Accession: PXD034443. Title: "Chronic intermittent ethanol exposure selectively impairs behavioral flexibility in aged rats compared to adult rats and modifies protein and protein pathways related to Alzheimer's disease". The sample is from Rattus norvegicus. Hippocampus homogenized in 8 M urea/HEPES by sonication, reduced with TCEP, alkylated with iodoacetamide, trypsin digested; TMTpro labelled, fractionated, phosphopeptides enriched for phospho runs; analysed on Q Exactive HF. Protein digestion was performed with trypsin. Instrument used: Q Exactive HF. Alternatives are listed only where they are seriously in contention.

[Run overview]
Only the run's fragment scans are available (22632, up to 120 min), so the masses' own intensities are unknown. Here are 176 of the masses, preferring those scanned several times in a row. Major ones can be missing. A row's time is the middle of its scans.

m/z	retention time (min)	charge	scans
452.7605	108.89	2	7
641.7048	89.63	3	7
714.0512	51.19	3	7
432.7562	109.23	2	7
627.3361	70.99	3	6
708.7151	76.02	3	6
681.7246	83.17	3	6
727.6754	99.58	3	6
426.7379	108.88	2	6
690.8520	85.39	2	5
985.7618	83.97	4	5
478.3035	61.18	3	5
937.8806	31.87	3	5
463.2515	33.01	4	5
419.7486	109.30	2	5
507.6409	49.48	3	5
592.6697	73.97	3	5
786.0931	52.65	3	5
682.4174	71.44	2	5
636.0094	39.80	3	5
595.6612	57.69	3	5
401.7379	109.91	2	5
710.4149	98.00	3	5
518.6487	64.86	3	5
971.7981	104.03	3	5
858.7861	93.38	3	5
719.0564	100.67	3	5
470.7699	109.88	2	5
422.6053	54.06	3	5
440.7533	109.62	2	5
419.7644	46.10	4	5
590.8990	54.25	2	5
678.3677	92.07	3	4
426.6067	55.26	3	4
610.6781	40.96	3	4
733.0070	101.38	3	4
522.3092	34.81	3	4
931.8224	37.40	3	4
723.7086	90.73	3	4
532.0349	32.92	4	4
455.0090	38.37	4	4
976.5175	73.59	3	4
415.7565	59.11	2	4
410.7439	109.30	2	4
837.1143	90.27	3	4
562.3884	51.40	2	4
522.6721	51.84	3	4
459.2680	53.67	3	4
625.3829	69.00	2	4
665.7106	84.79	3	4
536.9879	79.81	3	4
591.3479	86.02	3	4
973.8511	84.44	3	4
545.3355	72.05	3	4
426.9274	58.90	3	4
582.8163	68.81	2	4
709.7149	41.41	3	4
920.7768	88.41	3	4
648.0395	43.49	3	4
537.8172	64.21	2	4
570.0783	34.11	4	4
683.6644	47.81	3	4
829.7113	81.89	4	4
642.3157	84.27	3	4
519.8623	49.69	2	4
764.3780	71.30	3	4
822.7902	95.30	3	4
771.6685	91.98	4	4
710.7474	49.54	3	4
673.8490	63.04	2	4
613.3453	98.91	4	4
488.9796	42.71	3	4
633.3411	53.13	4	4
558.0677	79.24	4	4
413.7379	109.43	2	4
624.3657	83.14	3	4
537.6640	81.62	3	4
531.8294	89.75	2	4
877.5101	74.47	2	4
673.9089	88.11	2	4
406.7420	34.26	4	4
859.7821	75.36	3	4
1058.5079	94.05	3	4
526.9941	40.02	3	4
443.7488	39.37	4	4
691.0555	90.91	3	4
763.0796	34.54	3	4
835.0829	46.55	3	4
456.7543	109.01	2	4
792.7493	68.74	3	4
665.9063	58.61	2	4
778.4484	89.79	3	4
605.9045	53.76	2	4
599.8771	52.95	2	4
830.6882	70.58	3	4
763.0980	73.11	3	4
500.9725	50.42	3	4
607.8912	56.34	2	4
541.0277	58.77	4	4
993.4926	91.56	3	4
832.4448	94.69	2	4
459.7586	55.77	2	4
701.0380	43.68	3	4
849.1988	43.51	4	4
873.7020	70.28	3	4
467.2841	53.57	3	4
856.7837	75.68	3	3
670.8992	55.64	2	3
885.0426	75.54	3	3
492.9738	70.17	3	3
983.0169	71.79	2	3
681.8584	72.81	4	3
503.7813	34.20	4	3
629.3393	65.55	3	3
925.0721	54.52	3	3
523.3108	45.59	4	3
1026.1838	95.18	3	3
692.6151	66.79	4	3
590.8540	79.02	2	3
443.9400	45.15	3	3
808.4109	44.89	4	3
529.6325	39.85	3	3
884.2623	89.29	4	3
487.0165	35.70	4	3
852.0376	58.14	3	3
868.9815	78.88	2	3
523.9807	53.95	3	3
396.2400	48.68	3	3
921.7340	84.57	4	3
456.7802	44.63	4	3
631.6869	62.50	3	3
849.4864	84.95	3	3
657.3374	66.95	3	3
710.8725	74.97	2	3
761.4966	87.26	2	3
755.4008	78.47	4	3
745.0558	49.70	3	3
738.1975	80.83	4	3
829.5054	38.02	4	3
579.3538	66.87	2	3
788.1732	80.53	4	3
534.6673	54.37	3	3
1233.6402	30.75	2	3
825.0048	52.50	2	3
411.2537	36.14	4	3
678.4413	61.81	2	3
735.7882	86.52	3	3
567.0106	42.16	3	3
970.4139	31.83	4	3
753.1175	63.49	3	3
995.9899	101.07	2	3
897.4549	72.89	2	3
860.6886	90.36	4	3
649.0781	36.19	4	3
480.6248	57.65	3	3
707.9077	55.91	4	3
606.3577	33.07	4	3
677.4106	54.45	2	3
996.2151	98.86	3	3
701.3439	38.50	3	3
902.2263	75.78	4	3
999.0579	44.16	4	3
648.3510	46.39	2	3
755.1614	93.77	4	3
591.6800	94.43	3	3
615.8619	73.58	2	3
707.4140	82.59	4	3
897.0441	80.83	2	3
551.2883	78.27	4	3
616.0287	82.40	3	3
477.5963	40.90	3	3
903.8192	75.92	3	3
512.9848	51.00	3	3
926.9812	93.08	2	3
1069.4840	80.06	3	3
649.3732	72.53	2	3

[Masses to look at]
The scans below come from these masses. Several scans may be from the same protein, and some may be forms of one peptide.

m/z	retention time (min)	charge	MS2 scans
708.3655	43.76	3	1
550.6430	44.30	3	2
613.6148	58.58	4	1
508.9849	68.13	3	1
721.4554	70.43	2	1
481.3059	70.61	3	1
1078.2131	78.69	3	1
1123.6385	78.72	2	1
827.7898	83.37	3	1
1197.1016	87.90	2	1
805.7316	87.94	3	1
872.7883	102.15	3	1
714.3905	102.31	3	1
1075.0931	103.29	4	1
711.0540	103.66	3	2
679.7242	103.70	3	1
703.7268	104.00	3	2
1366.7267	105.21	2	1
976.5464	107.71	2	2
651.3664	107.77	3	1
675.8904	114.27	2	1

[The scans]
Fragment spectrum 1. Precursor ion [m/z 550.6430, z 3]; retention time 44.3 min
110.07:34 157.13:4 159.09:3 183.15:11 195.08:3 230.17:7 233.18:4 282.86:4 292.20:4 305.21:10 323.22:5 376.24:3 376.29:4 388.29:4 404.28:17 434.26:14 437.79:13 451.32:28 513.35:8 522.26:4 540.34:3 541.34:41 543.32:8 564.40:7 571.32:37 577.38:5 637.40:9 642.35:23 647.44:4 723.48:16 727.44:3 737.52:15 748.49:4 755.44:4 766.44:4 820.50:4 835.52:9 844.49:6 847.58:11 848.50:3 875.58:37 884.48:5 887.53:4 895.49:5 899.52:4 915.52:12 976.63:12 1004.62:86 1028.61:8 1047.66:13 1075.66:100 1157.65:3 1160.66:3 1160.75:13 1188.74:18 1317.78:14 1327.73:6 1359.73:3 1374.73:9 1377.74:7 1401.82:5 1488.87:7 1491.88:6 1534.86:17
Peptide call: (tmtpro)-EHAIEEWK(tmtpro)
Confidence: near certain, 99%
Protein: Mitogen-activated protein kinase 9 (Mapk9, P49186)
Assigned peaks: 451.32 (y1), 637.40 (y2), 766.44 (y3), 895.49 (y4), 434.26 (b1), 571.32 (b2), 642.35 (b3), 755.44 (b4), 884.48 (b5), 543.32 (a2), 727.44 (a4), 110.07 (imm. H), 159.09 (imm. W), 305.21 (cleaved tag)

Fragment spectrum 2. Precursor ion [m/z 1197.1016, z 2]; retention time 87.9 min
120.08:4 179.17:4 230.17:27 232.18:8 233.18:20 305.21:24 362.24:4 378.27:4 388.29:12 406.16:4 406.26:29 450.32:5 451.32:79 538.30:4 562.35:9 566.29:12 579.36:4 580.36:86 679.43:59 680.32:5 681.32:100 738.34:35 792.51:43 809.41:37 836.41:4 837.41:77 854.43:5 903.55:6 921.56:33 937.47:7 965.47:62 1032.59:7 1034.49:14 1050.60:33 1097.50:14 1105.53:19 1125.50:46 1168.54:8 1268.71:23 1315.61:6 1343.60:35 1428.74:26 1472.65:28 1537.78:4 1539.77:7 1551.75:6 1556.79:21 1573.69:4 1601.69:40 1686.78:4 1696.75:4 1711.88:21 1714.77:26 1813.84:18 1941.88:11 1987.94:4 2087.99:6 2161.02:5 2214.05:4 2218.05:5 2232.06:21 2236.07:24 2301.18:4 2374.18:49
Peptide call: (tmtpro)-TC(cam)DGVQC(cam)AFEELVEK(tmtpro)
Confidence: near certain, 99%
Protein: Ras-related protein Rab-18 (Rab18, Q5EB77)
Assigned peaks: 451.32 (y1), 580.36 (y2), 679.43 (y3), 792.51 (y4), 921.56 (y5), 1050.60 (y6), 1268.71 (y8), 1428.74 (y9), 1556.79 (y10), 1987.94 (y14), 406.26 (b1), 566.29 (b2), 681.32 (b3), 738.34 (b4), 837.41 (b5), 965.47 (b6), 1125.50 (b7), 1343.60 (b9), 1472.65 (b10), 1601.69 (b11), 1714.77 (b12), 1813.84 (b13), 562.35 (y2-H2O), 903.55 (y5-H2O), 1032.59 (y6-H2O), 1539.77 (y10-NH3), 1696.75 (b12-H2O), 378.27 (a1), 538.30 (a2), 809.41 (a5), 937.47 (a6), 1097.50 (a7), 1315.61 (a9), 1573.69 (a11), 1686.78 (a12), 406.16 (internal FEE), 120.08 (imm. F), 305.21 (cleaved tag)

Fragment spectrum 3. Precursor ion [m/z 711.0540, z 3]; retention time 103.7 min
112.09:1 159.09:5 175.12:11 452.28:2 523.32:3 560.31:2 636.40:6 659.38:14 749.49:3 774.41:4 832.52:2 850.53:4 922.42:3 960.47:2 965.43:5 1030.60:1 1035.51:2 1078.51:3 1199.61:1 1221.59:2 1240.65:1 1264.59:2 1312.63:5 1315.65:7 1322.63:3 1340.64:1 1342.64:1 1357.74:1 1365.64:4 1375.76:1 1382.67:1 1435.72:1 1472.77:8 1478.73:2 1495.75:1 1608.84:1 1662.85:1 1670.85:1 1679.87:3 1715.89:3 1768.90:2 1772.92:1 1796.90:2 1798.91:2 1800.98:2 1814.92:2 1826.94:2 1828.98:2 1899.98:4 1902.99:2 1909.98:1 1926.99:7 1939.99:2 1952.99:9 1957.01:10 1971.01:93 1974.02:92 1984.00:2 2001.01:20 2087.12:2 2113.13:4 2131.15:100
Peptide call: (tmtpro)-FALITWIGEDVSGLQR with a sodium ion in place of a proton (+21.982 Da) (unlocalised)
Confidence: very likely, 90%
Protein: Coactosin-like protein (Cotl1, B0BNA5)
Assigned peaks: 175.12 (y1), 560.31 (y5), 659.38 (y6), 774.41 (y7), 1382.67 (y12), 1495.75 (y13), 1608.84 (y14), 1679.87 (y15), 452.28 (b1), 523.32 (b2), 636.40 (b3), 749.49 (b4), 850.53 (b5), 1357.74 (b9), 1472.77 (b10), 1715.89 (b13), 1828.98 (b14), 965.43 (y9-NH3), 1078.51 (y10-NH3), 1264.59 (y11-NH3), 1365.64 (y12-NH3), 1478.73 (y13-NH3), 1662.85 (y15-NH3), 832.52 (b5-H2O), 1939.99 (b15-NH3), 1800.98 (a14), 2131.15 (prec), 112.09 (imm. R-NH3), 159.09 (imm. W)

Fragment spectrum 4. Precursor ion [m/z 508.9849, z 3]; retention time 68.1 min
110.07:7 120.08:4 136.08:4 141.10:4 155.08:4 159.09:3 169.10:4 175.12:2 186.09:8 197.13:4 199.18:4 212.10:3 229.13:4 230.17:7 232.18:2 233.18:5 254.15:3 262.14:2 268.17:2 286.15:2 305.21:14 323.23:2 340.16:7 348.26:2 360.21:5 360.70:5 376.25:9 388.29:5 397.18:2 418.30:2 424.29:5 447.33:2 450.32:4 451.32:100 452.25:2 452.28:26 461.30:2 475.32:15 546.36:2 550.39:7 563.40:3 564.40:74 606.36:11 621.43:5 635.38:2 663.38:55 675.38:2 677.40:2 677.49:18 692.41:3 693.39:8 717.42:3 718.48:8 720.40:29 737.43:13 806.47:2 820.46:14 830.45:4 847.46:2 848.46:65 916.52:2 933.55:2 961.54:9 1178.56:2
Peptide call: (tmtpro)-FGPGGQLLK(tmtpro)
Confidence: near certain, 99%
Protein: Protein transport protein sec16 (Sec16a, A0A8I5ZTA3)
Assigned peaks: 451.32 (y1), 564.40 (y2), 677.49 (y3), 452.28 (b1), 606.36 (b3), 663.38 (b4), 720.40 (b5), 848.46 (b6), 961.54 (b7), 830.45 (b6-H2O), 424.29 (a1), 635.38 (a4), 692.41 (a5), 820.46 (a6), 933.55 (a7), 155.08 (internal GP), 186.09 (internal GQ), 212.10 (internal GPG), 340.16 (internal PGGQ), 120.08 (imm. F), 305.21 (cleaved tag)

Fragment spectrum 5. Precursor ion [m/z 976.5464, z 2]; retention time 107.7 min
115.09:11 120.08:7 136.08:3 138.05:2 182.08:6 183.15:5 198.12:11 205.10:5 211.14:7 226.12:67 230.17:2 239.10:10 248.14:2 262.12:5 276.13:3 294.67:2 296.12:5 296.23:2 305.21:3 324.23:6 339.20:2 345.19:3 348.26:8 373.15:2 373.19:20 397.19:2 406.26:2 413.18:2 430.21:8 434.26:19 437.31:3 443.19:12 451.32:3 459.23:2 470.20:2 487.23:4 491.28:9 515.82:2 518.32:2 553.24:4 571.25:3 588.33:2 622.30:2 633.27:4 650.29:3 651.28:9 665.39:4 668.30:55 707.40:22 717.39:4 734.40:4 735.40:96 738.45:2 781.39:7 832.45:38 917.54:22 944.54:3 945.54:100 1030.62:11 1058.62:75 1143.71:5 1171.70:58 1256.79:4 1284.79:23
Peptide call: (tmtpro)-EGPFPLILLPQFGGY
Confidence: near certain, 99%
Protein: Rap1 GTPase-activating protein (Rap1gap, A0A8I5ZN32)
Assigned peaks: 182.08 (y1), 239.10 (y2), 296.12 (y3), 443.19 (y4), 571.25 (y5), 668.30 (y6), 781.39 (y7), 434.26 (b1), 491.28 (b2), 588.33 (b3), 735.40 (b4), 832.45 (b5), 945.54 (b6), 1058.62 (b7), 1171.70 (b8), 1284.79 (b9), 651.28 (y6-NH3), 717.39 (b4-H2O), 406.26 (a1), 707.40 (a4), 917.54 (a6), 1030.62 (a7), 1143.71 (a8), 1256.79 (a9), 183.15 (internal PL-CO), 198.12 (internal PQ-CO), 205.10 (internal FG), 211.14 (internal PL), 226.12 (internal PQ), 248.14 (internal QF-CO), 262.12 (internal FGG), 276.13 (internal QF), 324.23 (internal PLI), 339.20 (internal LPQ), 373.19 (internal PQF), 430.21 (internal PQFG), 437.31 (internal PLIL), 487.23 (internal PQFGG), 120.08 (imm. F), 136.08 (imm. Y), 305.21 (cleaved tag)

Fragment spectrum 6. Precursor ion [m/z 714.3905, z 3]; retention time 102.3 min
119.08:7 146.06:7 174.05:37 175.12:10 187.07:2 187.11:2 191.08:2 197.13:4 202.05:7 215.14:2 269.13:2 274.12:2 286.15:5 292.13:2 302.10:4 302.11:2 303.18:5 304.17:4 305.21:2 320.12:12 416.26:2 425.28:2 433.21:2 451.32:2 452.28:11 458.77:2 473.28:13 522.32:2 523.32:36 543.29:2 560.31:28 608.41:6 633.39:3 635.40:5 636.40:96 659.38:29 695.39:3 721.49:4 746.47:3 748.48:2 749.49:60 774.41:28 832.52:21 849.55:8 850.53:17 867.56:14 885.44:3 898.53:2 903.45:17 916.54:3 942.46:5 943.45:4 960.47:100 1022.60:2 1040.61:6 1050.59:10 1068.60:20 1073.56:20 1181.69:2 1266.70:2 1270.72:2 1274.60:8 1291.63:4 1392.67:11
Relative to scan 3, this peptide measures about 10.01 Da heavier. Recurring here: scan 3's b2, b3, b4, b5, y1, y5, y6 and y7. Moved by the same mass: that scan's y12 to 1392.67.
Peptide call: (tmtpro)-FALITW(diox)IGEDVSGLQR
Confidence: very likely, 90%
Protein: Coactosin-like protein (Cotl1, B0BNA5)
Assigned peaks: 175.12 (y1), 303.18 (y2), 416.26 (y3), 473.28 (y4), 560.31 (y5), 659.38 (y6), 774.41 (y7), 903.45 (y8), 960.47 (y9), 1073.56 (y10), 1291.63 (y11), 1392.67 (y12), 452.28 (b1), 523.32 (b2), 636.40 (b3), 749.49 (b4), 850.53 (b5), 1068.60 (b6), 1181.69 (b7), 286.15 (y2-NH3), 543.29 (y5-NH3), 885.44 (y8-H2O), 942.46 (y9-H2O), 943.45 (y9-NH3), 1274.60 (y11-NH3), 832.52 (b5-H2O), 1050.59 (b6-H2O), 608.41 (a3), 721.49 (a4), 1040.61 (a6), 187.07 (internal GE), 187.11 (internal VS), 197.13 (internal IT-H2O), 215.14 (internal IT), 292.13 (internal TW(diox)-CO), 302.10 (internal GED), 302.11 (internal TW(diox)-H2O), 320.12 (internal TW(diox)), 433.21 (internal ITW(diox)), 305.21 (cleaved tag)

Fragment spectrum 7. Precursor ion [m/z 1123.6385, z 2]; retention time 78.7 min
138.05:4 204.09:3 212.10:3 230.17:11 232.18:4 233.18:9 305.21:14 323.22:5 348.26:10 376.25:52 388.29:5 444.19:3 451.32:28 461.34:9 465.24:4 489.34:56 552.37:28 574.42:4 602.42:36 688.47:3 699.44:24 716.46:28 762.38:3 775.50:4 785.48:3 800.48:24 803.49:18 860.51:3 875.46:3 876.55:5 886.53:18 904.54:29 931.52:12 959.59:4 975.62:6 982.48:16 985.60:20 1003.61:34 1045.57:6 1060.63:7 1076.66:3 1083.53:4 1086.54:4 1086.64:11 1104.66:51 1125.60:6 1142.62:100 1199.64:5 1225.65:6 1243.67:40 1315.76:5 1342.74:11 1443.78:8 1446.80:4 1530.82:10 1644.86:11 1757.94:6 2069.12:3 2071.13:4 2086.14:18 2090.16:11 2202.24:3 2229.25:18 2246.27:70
Peptide call: (tmtpro)-AIINSTVTPNMTFTK(tmtpro)
Confidence: near certain, 99%
Protein: Homer protein homolog 3 (Homer3, Q9Z2X5)
Assigned peaks: 451.32 (y1), 552.37 (y2), 699.44 (y3), 800.48 (y4), 931.52 (y5), 1045.57 (y6), 1142.62 (y7), 1243.67 (y8), 1342.74 (y9), 1443.78 (y10), 1530.82 (y11), 1644.86 (y12), 1757.94 (y13), 376.25 (b1), 489.34 (b2), 602.42 (b3), 716.46 (b4), 803.49 (b5), 904.54 (b6), 1003.61 (b7), 1104.66 (b8), 1315.76 (b10), 1446.80 (b11), 1125.60 (y7-NH3), 1225.65 (y8-H2O), 785.48 (b5-H2O), 886.53 (b6-H2O), 985.60 (b7-H2O), 1086.64 (b8-H2O), 348.26 (a1), 461.34 (a2), 574.42 (a3), 688.47 (a4), 775.50 (a5), 876.55 (a6), 975.62 (a7), 1076.66 (a8), 2246.27 (prec), 212.10 (internal PN), 444.19 (internal TPNM), 305.21 (cleaved tag)

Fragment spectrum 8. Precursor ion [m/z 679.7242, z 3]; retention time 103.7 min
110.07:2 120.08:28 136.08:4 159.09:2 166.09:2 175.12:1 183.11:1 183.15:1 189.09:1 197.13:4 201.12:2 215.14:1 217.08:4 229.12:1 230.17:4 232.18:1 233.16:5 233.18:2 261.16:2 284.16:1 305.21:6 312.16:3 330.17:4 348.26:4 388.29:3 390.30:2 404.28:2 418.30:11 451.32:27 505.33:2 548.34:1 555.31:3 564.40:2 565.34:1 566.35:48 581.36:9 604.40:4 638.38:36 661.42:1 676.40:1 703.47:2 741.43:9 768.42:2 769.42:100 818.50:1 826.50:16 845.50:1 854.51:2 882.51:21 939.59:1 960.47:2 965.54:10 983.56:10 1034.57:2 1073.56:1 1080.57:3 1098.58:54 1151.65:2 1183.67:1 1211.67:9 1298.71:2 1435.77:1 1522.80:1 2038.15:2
Peptide call: (tmtpro)-LYGMITDLFIDK(tmtpro)
Confidence: near certain, 99%
Protein: Bardet-Biedl syndrome 7 protein homolog (Bbs7, Q66H90)
Assigned peaks: 451.32 (y1), 566.35 (y2), 826.50 (y4), 939.59 (y5), 418.30 (b1), 581.36 (b2), 638.38 (b3), 769.42 (b4), 882.51 (b5), 983.56 (b6), 1098.58 (b7), 1211.67 (b8), 548.34 (y2-H2O), 661.42 (y3-H2O), 965.54 (b6-H2O), 1080.57 (b7-H2O), 390.30 (a1), 741.43 (a4), 854.51 (a5), 1183.67 (a8), 189.09 (internal TD-CO), 197.13 (internal IT-H2O), 201.12 (internal DL-CO), 215.14 (internal IT), 217.08 (internal TD), 229.12 (internal DL), 233.16 (internal LF-CO), 261.16 (internal LF), 312.16 (internal ITD-H2O), 330.17 (internal ITD), 120.08 (imm. F), 136.08 (imm. Y), 305.21 (cleaved tag)

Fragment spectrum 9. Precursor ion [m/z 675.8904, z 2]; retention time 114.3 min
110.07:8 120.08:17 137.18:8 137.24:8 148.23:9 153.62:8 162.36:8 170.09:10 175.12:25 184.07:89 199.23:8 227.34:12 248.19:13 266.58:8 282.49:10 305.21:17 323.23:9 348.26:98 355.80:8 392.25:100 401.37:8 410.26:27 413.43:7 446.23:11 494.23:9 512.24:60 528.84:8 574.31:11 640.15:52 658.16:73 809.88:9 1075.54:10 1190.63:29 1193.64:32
Peptide call: no reliable match

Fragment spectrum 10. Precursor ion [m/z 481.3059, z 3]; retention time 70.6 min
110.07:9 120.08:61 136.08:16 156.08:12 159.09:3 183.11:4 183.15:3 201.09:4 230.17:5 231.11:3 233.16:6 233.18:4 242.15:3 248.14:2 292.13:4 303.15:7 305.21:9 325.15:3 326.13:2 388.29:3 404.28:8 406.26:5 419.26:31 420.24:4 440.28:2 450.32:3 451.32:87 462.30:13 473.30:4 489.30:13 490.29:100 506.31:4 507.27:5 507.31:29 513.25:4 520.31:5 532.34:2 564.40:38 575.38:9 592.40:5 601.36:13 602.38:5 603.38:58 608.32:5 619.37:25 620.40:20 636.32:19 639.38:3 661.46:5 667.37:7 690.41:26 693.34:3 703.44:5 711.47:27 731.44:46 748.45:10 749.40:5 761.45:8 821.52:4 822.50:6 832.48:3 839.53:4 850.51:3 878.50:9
Peptide call: (tmtpro)-NALQFIK(tmtpro)
Confidence: near certain, 99%
Protein: Phosphorylase b kinase regulatory subunit (Phkb, Q5RKH5)
Assigned peaks: 451.32 (y1), 564.40 (y2), 711.47 (y3), 839.53 (y4), 419.26 (b1), 490.29 (b2), 603.38 (b3), 731.44 (b4), 878.50 (b5), 821.52 (y4-H2O), 822.50 (y4-NH3), 462.30 (a2), 575.38 (a3), 703.44 (a4), 850.51 (a5), 242.15 (internal LQ), 120.08 (imm. F), 305.21 (cleaved tag)

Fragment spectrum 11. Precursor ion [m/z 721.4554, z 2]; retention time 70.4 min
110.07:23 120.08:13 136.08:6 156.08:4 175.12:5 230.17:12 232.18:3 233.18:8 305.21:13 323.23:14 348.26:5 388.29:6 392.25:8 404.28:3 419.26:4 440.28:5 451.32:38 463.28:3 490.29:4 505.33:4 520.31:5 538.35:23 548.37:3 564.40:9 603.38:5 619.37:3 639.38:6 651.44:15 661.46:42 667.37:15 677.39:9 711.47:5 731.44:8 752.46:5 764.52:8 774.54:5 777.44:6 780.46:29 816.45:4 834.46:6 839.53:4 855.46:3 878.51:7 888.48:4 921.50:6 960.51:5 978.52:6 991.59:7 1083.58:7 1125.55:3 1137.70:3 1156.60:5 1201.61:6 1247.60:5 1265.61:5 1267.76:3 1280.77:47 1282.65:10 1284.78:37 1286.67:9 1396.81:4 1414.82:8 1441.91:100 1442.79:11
Same neutral mass as scan 10, in a different charge state and at about the same time. Shared peaks include that scan's b2, b3, b4, b5, y1, y2, y3 and y4.
Peptide call: (tmtpro)-NALQFIK(tmtpro)
Confidence: very likely, 90%
Protein: Phosphorylase b kinase regulatory subunit (Phkb, Q5RKH5)
Assigned peaks: 451.32 (y1), 564.40 (y2), 711.47 (y3), 839.53 (y4), 419.26 (b1), 490.29 (b2), 603.38 (b3), 731.44 (b4), 878.51 (b5), 991.59 (b6), 1441.91 (prec), 120.08 (imm. F), 305.21 (cleaved tag)
Looks chimeric with: (tmtpro)-SAGFIPIK(tmtpro) (2+, m/z 720.96): 463.28 (b2), 520.31 (b3), 661.46 (y3), 667.37 (b4), 774.54 (y4), 780.46 (b5)

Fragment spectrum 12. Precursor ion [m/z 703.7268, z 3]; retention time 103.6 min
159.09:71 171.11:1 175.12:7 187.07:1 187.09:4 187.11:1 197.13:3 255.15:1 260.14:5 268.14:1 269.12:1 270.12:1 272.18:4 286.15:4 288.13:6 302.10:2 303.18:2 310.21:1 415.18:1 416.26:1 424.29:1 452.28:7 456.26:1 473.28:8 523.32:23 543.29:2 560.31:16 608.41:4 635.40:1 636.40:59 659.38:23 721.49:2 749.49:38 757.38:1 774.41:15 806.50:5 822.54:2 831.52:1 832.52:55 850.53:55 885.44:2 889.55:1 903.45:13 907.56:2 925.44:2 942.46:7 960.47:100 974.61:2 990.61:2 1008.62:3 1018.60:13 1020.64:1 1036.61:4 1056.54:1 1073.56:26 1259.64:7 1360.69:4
Against scan 3, the neutral mass is about 21.98 Da lighter. The peaks in common include that scan's b2, b3, b4, b5, y1, y5, y6 and y7. Shifted by that mass: that scan's y12 to 1360.69.
Peptide call: (tmtpro)-FALITWIGEDVSGLQR
Confidence: near certain, 99%
Protein: Coactosin-like protein (Cotl1, B0BNA5)
Assigned peaks: 175.12 (y1), 303.18 (y2), 416.26 (y3), 473.28 (y4), 560.31 (y5), 659.38 (y6), 774.41 (y7), 903.45 (y8), 960.47 (y9), 1073.56 (y10), 1259.64 (y11), 1360.69 (y12), 452.28 (b1), 523.32 (b2), 636.40 (b3), 749.49 (b4), 850.53 (b5), 1036.61 (b6), 286.15 (y2-NH3), 456.26 (y4-NH3), 543.29 (y5-NH3), 757.38 (y7-NH3), 885.44 (y8-H2O), 942.46 (y9-H2O), 1056.54 (y10-NH3), 832.52 (b5-H2O), 1018.60 (b6-H2O), 424.29 (a1), 608.41 (a3), 721.49 (a4), 822.54 (a5), 1008.62 (a6), 171.11 (internal IG), 187.07 (internal GE), 187.11 (internal VS), 260.14 (internal TW-CO), 270.12 (internal TW-H2O), 288.13 (internal TW), 302.10 (internal GED), 415.18 (internal IGED), 159.09 (imm. W)

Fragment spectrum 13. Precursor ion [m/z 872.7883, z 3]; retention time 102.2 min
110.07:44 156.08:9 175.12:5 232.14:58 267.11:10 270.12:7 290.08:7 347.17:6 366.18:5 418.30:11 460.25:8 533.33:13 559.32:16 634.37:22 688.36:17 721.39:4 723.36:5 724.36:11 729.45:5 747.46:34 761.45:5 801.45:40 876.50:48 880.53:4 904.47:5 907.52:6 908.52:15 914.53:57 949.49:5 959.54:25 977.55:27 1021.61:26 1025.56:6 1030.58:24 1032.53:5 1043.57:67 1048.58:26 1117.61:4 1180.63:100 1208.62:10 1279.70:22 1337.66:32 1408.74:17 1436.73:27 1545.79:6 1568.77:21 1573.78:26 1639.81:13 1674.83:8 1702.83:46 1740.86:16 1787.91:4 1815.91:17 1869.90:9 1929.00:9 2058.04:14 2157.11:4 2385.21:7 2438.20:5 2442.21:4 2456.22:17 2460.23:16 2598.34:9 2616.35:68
Peptide call: (tmtpro)-LDTLETAC(cam)EVHEILEVLDGR
Confidence: near certain, 99%
Protein: Coiled-coil and C2 domain-containing protein 1A (Cc2d1a, Q66HA5)
Assigned peaks: 175.12 (y1), 232.14 (y2), 347.17 (y3), 460.25 (y4), 559.32 (y5), 688.36 (y6), 801.45 (y7), 914.53 (y8), 1043.57 (y9), 1180.63 (y10), 1279.70 (y11), 1408.74 (y12), 1568.77 (y13), 1639.81 (y14), 1740.86 (y15), 1869.90 (y16), 418.30 (b1), 533.33 (b2), 634.37 (b3), 747.46 (b4), 876.50 (b5), 977.55 (b6), 1048.58 (b7), 1208.62 (b8), 1337.66 (b9), 1436.73 (b10), 1573.78 (b11), 1702.83 (b12), 1815.91 (b13), 1929.00 (b14), 2058.04 (b15), 2157.11 (b16), 2385.21 (b18), 1025.56 (y9-H2O), 729.45 (b4-H2O), 959.54 (b6-H2O), 1030.58 (b7-H2O), 1545.79 (a11), 1674.83 (a12), 1787.91 (a13), 2616.35 (prec), 267.11 (internal HE), 290.08 (internal C(cam)E), 366.18 (internal EVH), 110.07 (imm. H)

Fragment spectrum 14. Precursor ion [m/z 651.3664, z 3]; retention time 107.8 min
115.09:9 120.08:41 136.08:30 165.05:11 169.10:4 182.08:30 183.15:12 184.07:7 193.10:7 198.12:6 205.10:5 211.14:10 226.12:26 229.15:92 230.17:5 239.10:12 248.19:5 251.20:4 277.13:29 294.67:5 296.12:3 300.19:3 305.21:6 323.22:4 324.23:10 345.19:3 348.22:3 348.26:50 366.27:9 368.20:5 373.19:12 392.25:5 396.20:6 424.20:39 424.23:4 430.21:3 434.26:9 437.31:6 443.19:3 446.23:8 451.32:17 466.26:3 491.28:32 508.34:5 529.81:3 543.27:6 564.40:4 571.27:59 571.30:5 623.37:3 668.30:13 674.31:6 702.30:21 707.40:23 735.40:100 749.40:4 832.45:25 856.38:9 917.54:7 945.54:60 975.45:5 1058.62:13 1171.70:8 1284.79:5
Same neutral mass as scan 5, at another charge and at about the same time. Recurring here: that scan's b7, b8, b9, y1, y2, y3, y4 and y6.
Peptide call: (tmtpro)-EGPFPLILLPQFGGY
Confidence: near certain, 99%
Protein: Rap1 GTPase-activating protein (Rap1gap, A0A8I5ZN32)
Assigned peaks: 182.08 (y1), 239.10 (y2), 296.12 (y3), 443.19 (y4), 668.30 (y6), 434.26 (b1), 491.28 (b2), 735.40 (b4), 832.45 (b5), 945.54 (b6), 1058.62 (b7), 1171.70 (b8), 1284.79 (b9), 707.40 (a4), 917.54 (a6), 324.23 (internal PLI), 373.19 (internal PQF), 430.21 (internal PQFG), 437.31 (internal PLIL), 120.08 (imm. F), 136.08 (imm. Y), 305.21 (cleaved tag)

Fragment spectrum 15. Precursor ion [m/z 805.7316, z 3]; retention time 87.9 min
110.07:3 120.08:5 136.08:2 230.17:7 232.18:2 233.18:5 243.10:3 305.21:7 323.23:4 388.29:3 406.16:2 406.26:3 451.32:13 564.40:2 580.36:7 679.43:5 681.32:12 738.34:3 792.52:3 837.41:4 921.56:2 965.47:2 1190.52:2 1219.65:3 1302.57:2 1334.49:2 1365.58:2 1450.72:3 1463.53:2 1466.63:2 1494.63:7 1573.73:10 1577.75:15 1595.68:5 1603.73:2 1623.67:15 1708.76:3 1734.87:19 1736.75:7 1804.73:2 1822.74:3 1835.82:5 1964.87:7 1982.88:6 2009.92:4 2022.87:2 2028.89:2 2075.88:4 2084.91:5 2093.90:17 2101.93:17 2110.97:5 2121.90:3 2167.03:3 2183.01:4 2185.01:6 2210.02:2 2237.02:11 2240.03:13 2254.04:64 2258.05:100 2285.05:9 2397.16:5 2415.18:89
Compared with scan 2, the neutral mass is about 21.98 Da heavier. The peaks in common include that scan's b4, b5, b6, y1, y2, y3, y4 and y5. Shifted by that mass: scan 2's b10 to 1494.63, b11 to 1623.67, b12 to 1736.75, b13 to 1835.82, y9 to 1450.72.
Peptide call: (tmtpro)-TC(cam)DGVQC(cam)AFEELVEK(tmtpro) with a sodium ion in place of a proton (+21.982 Da); the site is not settled
Confidence: very likely, 90%
Protein: Ras-related protein Rab-18 (Rab18, Q5EB77)
Assigned peaks: 451.32 (y1), 580.36 (y2), 679.43 (y3), 792.52 (y4), 921.56 (y5), 1219.65 (y7), 1450.72 (y9), 1734.87 (y12), 2009.92 (y14), 406.26 (b1), 681.32 (b3), 738.34 (b4), 837.41 (b5), 965.47 (b6), 1494.63 (b10), 1623.67 (b11), 1736.75 (b12), 1835.82 (b13), 1964.87 (b14), 1466.63 (a10), 1595.68 (a11), 1708.76 (a12), 2415.18 (prec), 120.08 (imm. F), 305.21 (cleaved tag)

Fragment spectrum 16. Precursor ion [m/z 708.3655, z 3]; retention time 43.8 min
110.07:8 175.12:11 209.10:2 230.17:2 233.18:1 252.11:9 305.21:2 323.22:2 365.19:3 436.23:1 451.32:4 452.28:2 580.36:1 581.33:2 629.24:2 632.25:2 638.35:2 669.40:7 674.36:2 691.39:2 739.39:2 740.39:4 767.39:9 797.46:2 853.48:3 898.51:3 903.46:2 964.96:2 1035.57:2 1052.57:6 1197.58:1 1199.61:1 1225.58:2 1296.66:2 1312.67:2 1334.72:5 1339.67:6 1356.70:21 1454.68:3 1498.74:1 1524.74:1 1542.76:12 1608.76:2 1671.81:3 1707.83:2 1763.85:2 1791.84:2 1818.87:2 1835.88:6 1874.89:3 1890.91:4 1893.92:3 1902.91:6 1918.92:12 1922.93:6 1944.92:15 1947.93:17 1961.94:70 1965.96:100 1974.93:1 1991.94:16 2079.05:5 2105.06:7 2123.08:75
Peptide call: (tmtpro)-FEGEPTTHTQPGVQLR and a sodium ion in place of a proton (+21.982 Da), position not fixed by the fragments
Confidence: toss-up, 40%
Other possibilities: another sequence or form [toss-up, 60%]
Protein: Septin (Septin6, A0A8I6AA08), if the peptide is right
Assigned peaks: 175.12 (y1), 669.40 (y6), 797.46 (y7), 898.51 (y8), 1035.57 (y9), 1334.72 (y12), 1542.76 (y14), 1671.81 (y15), 452.28 (b1), 581.33 (b2), 638.35 (b3), 1225.58 (b8), 1454.68 (b10), 1608.76 (b12), 1707.83 (b13), 1835.88 (b14), 1524.74 (y14-H2O), 1818.87 (b14-NH3), 1197.58 (a8), 2123.08 (prec), 110.07 (imm. H), 305.21 (cleaved tag)

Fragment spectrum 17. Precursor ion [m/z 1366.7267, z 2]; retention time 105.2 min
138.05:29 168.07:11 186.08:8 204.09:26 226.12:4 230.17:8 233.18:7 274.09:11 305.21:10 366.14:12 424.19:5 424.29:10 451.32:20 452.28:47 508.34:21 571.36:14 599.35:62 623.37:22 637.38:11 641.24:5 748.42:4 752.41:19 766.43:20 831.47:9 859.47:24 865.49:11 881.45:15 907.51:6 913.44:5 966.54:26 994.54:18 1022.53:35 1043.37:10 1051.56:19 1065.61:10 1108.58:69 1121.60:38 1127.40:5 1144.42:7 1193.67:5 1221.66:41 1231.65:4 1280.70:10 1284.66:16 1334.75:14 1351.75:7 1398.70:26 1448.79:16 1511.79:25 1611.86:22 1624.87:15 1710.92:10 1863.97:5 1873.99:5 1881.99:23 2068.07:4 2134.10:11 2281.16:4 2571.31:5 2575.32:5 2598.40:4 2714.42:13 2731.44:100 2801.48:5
Peptide call: (tmtpro)-FFPYYVYNIIGGLDEEGK(tmtpro)
Confidence: near certain, 99%
Protein: Proteasome subunit beta (Psmb1, A0A8I5Y6U8)
Assigned peaks: 451.32 (y1), 508.34 (y2), 637.38 (y3), 766.43 (y4), 881.45 (y5), 994.54 (y6), 1051.56 (y7), 1108.58 (y8), 1221.66 (y9), 1334.75 (y10), 1448.79 (y11), 1611.86 (y12), 1710.92 (y13), 1873.99 (y14), 2134.10 (y16), 2281.16 (y17), 452.28 (b1), 599.35 (b2), 859.47 (b4), 1022.53 (b5), 1121.60 (b6), 1284.66 (b7), 1398.70 (b8), 1511.79 (b9), 1624.87 (b10), 748.42 (y4-H2O), 424.29 (a1), 571.36 (a2), 831.47 (a4), 424.19 (internal PYY), 305.21 (cleaved tag)

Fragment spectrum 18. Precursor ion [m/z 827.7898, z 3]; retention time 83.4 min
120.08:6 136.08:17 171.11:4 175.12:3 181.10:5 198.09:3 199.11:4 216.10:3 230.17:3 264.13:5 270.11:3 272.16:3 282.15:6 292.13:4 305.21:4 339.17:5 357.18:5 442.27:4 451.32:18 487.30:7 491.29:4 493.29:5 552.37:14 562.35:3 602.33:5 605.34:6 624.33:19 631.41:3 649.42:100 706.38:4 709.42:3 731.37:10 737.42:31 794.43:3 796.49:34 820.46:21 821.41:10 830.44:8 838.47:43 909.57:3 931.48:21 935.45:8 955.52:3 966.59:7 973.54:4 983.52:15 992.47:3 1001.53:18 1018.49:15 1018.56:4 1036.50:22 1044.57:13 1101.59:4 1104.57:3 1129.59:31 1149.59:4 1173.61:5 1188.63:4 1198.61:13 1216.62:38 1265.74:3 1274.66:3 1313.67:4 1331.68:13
Peptide call: (tmtpro)-STMLTYQSPTTGLFPTK(tmtpro)
Confidence: near certain, 99%
Protein: Phosphorylase b kinase regulatory subunit (Phkb, Q5RKH5)
Assigned peaks: 451.32 (y1), 552.37 (y2), 649.42 (y3), 796.49 (y4), 909.57 (y5), 966.59 (y6), 1265.74 (y9), 493.29 (b2), 624.33 (b3), 737.42 (b4), 838.47 (b5), 1001.53 (b6), 1129.59 (b7), 1216.62 (b8), 1313.67 (b9), 631.41 (y3-H2O), 820.46 (b5-H2O), 983.52 (b6-H2O), 1198.61 (b8-H2O), 709.42 (a4), 973.54 (a6), 1101.59 (a7), 1188.63 (a8), 171.11 (internal GL), 181.10 (internal PT-H2O), 198.09 (internal QS-H2O), 199.11 (internal PT), 216.10 (internal QS), 264.13 (internal YQ-CO), 272.16 (internal TGL), 292.13 (internal YQ), 357.18 (internal PTTG), 120.08 (imm. F), 136.08 (imm. Y), 305.21 (cleaved tag)
Looks chimeric with: (tmtpro)-WNTDNTLGTEITVEDQLAR (3+, m/z 827.42): 175.12 (y1), 487.30 (y4), 602.33 (y5), 605.34 (b2), 706.38 (b3), 731.37 (y6), 821.41 (b4), 830.44 (y7), 931.48 (y8), 935.45 (b5), 1036.50 (b6), 1044.57 (y9), 1149.59 (b7), 1173.61 (y10), 1274.66 (y11), 1331.68 (y12)

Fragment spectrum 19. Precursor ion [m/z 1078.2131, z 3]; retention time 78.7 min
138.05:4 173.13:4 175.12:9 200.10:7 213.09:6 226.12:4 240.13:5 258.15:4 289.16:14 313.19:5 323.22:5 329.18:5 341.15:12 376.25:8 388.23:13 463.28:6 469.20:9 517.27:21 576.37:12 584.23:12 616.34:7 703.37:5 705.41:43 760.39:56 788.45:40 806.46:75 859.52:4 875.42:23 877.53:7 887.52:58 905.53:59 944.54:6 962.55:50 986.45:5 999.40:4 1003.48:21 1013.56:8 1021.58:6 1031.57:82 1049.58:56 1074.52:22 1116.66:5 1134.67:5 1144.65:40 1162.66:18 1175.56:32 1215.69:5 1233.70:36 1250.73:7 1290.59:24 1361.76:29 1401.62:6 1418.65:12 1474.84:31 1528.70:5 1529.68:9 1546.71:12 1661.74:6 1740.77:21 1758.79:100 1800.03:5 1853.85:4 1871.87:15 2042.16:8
Peptide call: (tmtpro)-ASLETVGSLAQLPDQQDTAQDGSVEVNR
Confidence: near certain, 99%
Protein: Golgin A3 (Golga3, D3ZLD5)
Assigned peaks: 175.12 (y1), 289.16 (y2), 388.23 (y3), 517.27 (y4), 616.34 (y5), 703.37 (y6), 760.39 (y7), 875.42 (y8), 1003.48 (y9), 1074.52 (y10), 1175.56 (y11), 1290.59 (y12), 1418.65 (y13), 1546.71 (y14), 1661.74 (y15), 1758.79 (y16), 1871.87 (y17), 376.25 (b1), 463.28 (b2), 576.37 (b3), 705.41 (b4), 806.46 (b5), 905.53 (b6), 962.55 (b7), 1049.58 (b8), 1162.66 (b9), 1233.70 (b10), 1361.76 (b11), 1474.84 (b12), 986.45 (y9-NH3), 1401.62 (y13-NH3), 1528.70 (y14-H2O), 1529.68 (y14-NH3), 1740.77 (y16-H2O), 1853.85 (y17-H2O), 788.45 (b5-H2O), 887.52 (b6-H2O), 944.54 (b7-H2O), 1031.57 (b8-H2O), 1144.65 (b9-H2O), 1215.69 (b10-H2O), 877.53 (a6), 1021.58 (a8), 1134.67 (a9), 200.10 (internal AQ), 213.09 (internal PD), 240.13 (internal TVG-H2O), 258.15 (internal TVG), 313.19 (internal LAQ), 329.18 (internal GSLA), 341.15 (internal PDQ), 469.20 (internal PDQQ), 584.23 (internal PDQQD)

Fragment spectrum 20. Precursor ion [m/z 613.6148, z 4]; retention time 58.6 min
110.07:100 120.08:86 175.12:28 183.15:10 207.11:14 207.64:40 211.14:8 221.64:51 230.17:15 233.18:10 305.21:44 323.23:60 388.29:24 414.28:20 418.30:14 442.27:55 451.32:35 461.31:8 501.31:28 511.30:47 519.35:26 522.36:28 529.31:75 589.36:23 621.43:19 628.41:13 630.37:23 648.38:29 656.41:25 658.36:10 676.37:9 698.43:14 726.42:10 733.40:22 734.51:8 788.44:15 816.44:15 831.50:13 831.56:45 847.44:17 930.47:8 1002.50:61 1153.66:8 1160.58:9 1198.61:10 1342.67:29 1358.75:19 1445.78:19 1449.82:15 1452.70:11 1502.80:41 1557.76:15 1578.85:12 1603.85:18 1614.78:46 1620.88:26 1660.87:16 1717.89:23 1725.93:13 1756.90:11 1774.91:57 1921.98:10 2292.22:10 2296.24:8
Peptide call: (tmtpro)-LTHC(cam)ADWK(tmtpro)PLVAK(tmtpro)
Confidence: near certain, 99%
Protein: Tudor and KH domain-containing protein (Tdrkh, A6K2Q7)
Assigned peaks: 451.32 (y1), 522.36 (y2), 621.43 (y3), 734.51 (y4), 831.56 (y5), 418.30 (b1), 519.35 (b2), 656.41 (b3), 816.44 (b4), 1002.50 (b6), 1620.88 (b8), 1603.85 (b8-NH3), 628.41 (a3), 788.44 (a4), 110.07 (imm. H), 305.21 (cleaved tag)

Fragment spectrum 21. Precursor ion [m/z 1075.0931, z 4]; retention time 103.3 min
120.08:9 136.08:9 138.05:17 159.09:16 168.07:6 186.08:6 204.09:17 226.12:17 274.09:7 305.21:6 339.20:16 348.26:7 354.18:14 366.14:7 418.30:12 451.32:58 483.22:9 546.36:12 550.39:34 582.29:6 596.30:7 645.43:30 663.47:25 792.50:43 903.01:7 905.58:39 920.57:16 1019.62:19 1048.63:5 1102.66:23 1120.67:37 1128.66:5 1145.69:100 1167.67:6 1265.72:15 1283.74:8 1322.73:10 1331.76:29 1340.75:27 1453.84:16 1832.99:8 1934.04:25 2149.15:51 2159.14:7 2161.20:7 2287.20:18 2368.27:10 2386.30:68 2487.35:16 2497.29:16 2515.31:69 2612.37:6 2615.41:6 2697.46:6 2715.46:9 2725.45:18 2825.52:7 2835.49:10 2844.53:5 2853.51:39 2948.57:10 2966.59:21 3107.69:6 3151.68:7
Peptide call: no reliable match

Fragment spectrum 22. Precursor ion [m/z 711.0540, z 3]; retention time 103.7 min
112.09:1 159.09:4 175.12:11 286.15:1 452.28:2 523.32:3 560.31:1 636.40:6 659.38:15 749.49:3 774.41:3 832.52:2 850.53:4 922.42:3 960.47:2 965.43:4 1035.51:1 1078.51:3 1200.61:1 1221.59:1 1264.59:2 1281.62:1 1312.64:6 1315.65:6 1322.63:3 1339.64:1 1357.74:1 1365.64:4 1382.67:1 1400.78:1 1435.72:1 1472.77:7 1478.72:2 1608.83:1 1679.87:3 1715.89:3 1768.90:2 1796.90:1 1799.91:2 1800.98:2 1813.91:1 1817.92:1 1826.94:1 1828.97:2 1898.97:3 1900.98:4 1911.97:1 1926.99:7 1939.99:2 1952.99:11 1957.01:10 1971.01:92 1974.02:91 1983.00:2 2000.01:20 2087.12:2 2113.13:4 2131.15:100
The same precursor as scan 3 and at about the same time. The peaks in common include that scan's b14, y1, y5, y6, y7, y12, y14 and y15.
Peptide call: (tmtpro)-FALITWIGEDVSGLQR plus a sodium ion in place of a proton (+21.982 Da), site not determined
Confidence: very likely, 90%
Protein: Coactosin-like protein (Cotl1, B0BNA5)
Assigned peaks: 175.12 (y1), 560.31 (y5), 659.38 (y6), 774.41 (y7), 1281.62 (y11), 1382.67 (y12), 1608.83 (y14), 1679.87 (y15), 452.28 (b1), 523.32 (b2), 636.40 (b3), 749.49 (b4), 850.53 (b5), 1357.74 (b9), 1472.77 (b10), 1715.89 (b13), 1828.97 (b14), 286.15 (y2-NH3), 965.43 (y9-NH3), 1078.51 (y10-NH3), 1264.59 (y11-NH3), 1365.64 (y12-NH3), 1478.72 (y13-NH3), 832.52 (b5-H2O), 1939.99 (b15-NH3), 1800.98 (a14), 2131.15 (prec), 112.09 (imm. R-NH3), 159.09 (imm. W)

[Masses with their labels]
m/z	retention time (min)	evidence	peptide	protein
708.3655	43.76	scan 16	(tmtpro)-FEGEPTTHTQPGVQLR, carrying a sodium ion in place of a proton (+21.982 Da) at an undetermined site (only a guess)	Septin6, if the peptide is right
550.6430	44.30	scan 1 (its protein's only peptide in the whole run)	(tmtpro)-EHAIEEWK(tmtpro)	Mapk9 (rests on one peptide)
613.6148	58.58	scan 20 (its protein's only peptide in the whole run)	(tmtpro)-LTHC(cam)ADWK(tmtpro)PLVAK(tmtpro)	Tdrkh (rests on one peptide)
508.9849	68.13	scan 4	(tmtpro)-FGPGGQLLK(tmtpro)	Sec16a
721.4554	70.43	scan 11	(tmtpro)-NALQFIK(tmtpro)	Phkb
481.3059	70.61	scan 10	(tmtpro)-NALQFIK(tmtpro)	Phkb
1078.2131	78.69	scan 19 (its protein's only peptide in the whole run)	(tmtpro)-ASLETVGSLAQLPDQQDTAQDGSVEVNR	Golga3 (rests on one peptide)
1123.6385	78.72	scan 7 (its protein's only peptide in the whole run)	(tmtpro)-AIINSTVTPNMTFTK(tmtpro)	Homer3 (rests on one peptide)
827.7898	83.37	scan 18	(tmtpro)-STMLTYQSPTTGLFPTK(tmtpro)	Phkb
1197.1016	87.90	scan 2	(tmtpro)-TC(cam)DGVQC(cam)AFEELVEK(tmtpro)	Rab18
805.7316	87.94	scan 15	(tmtpro)-TC(cam)DGVQC(cam)AFEELVEK(tmtpro) plus a sodium ion in place of a proton (+21.982 Da), site not determined	Rab18
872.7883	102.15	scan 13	(tmtpro)-LDTLETAC(cam)EVHEILEVLDGR	Cc2d1a
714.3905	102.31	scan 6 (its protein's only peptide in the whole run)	(tmtpro)-FALITW(diox)IGEDVSGLQR	Cotl1 (rests on one peptide)
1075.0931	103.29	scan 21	unlabelled	-
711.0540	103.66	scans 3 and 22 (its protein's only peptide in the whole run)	(tmtpro)-FALITWIGEDVSGLQR, carrying a sodium ion in place of a proton (+21.982 Da) at an undetermined site	Cotl1 (rests on one peptide)
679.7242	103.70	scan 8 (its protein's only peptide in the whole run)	(tmtpro)-LYGMITDLFIDK(tmtpro)	Bbs7 (rests on one peptide)
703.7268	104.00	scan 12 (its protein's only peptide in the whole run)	(tmtpro)-FALITWIGEDVSGLQR	Cotl1 (rests on one peptide)
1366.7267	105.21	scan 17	(tmtpro)-FFPYYVYNIIGGLDEEGK(tmtpro)	Psmb1
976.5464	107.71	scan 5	(tmtpro)-EGPFPLILLPQFGGY	Rap1gap
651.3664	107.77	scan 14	(tmtpro)-EGPFPLILLPQFGGY	Rap1gap
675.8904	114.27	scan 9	unlabelled	-

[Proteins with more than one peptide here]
- Scans 10, 11 and 18: 2 peptides of Phosphorylase b kinase regulatory subunit (Phkb, Q5RKH5). These scans cover residues 58-74 and 600-606 of its 1100 residues.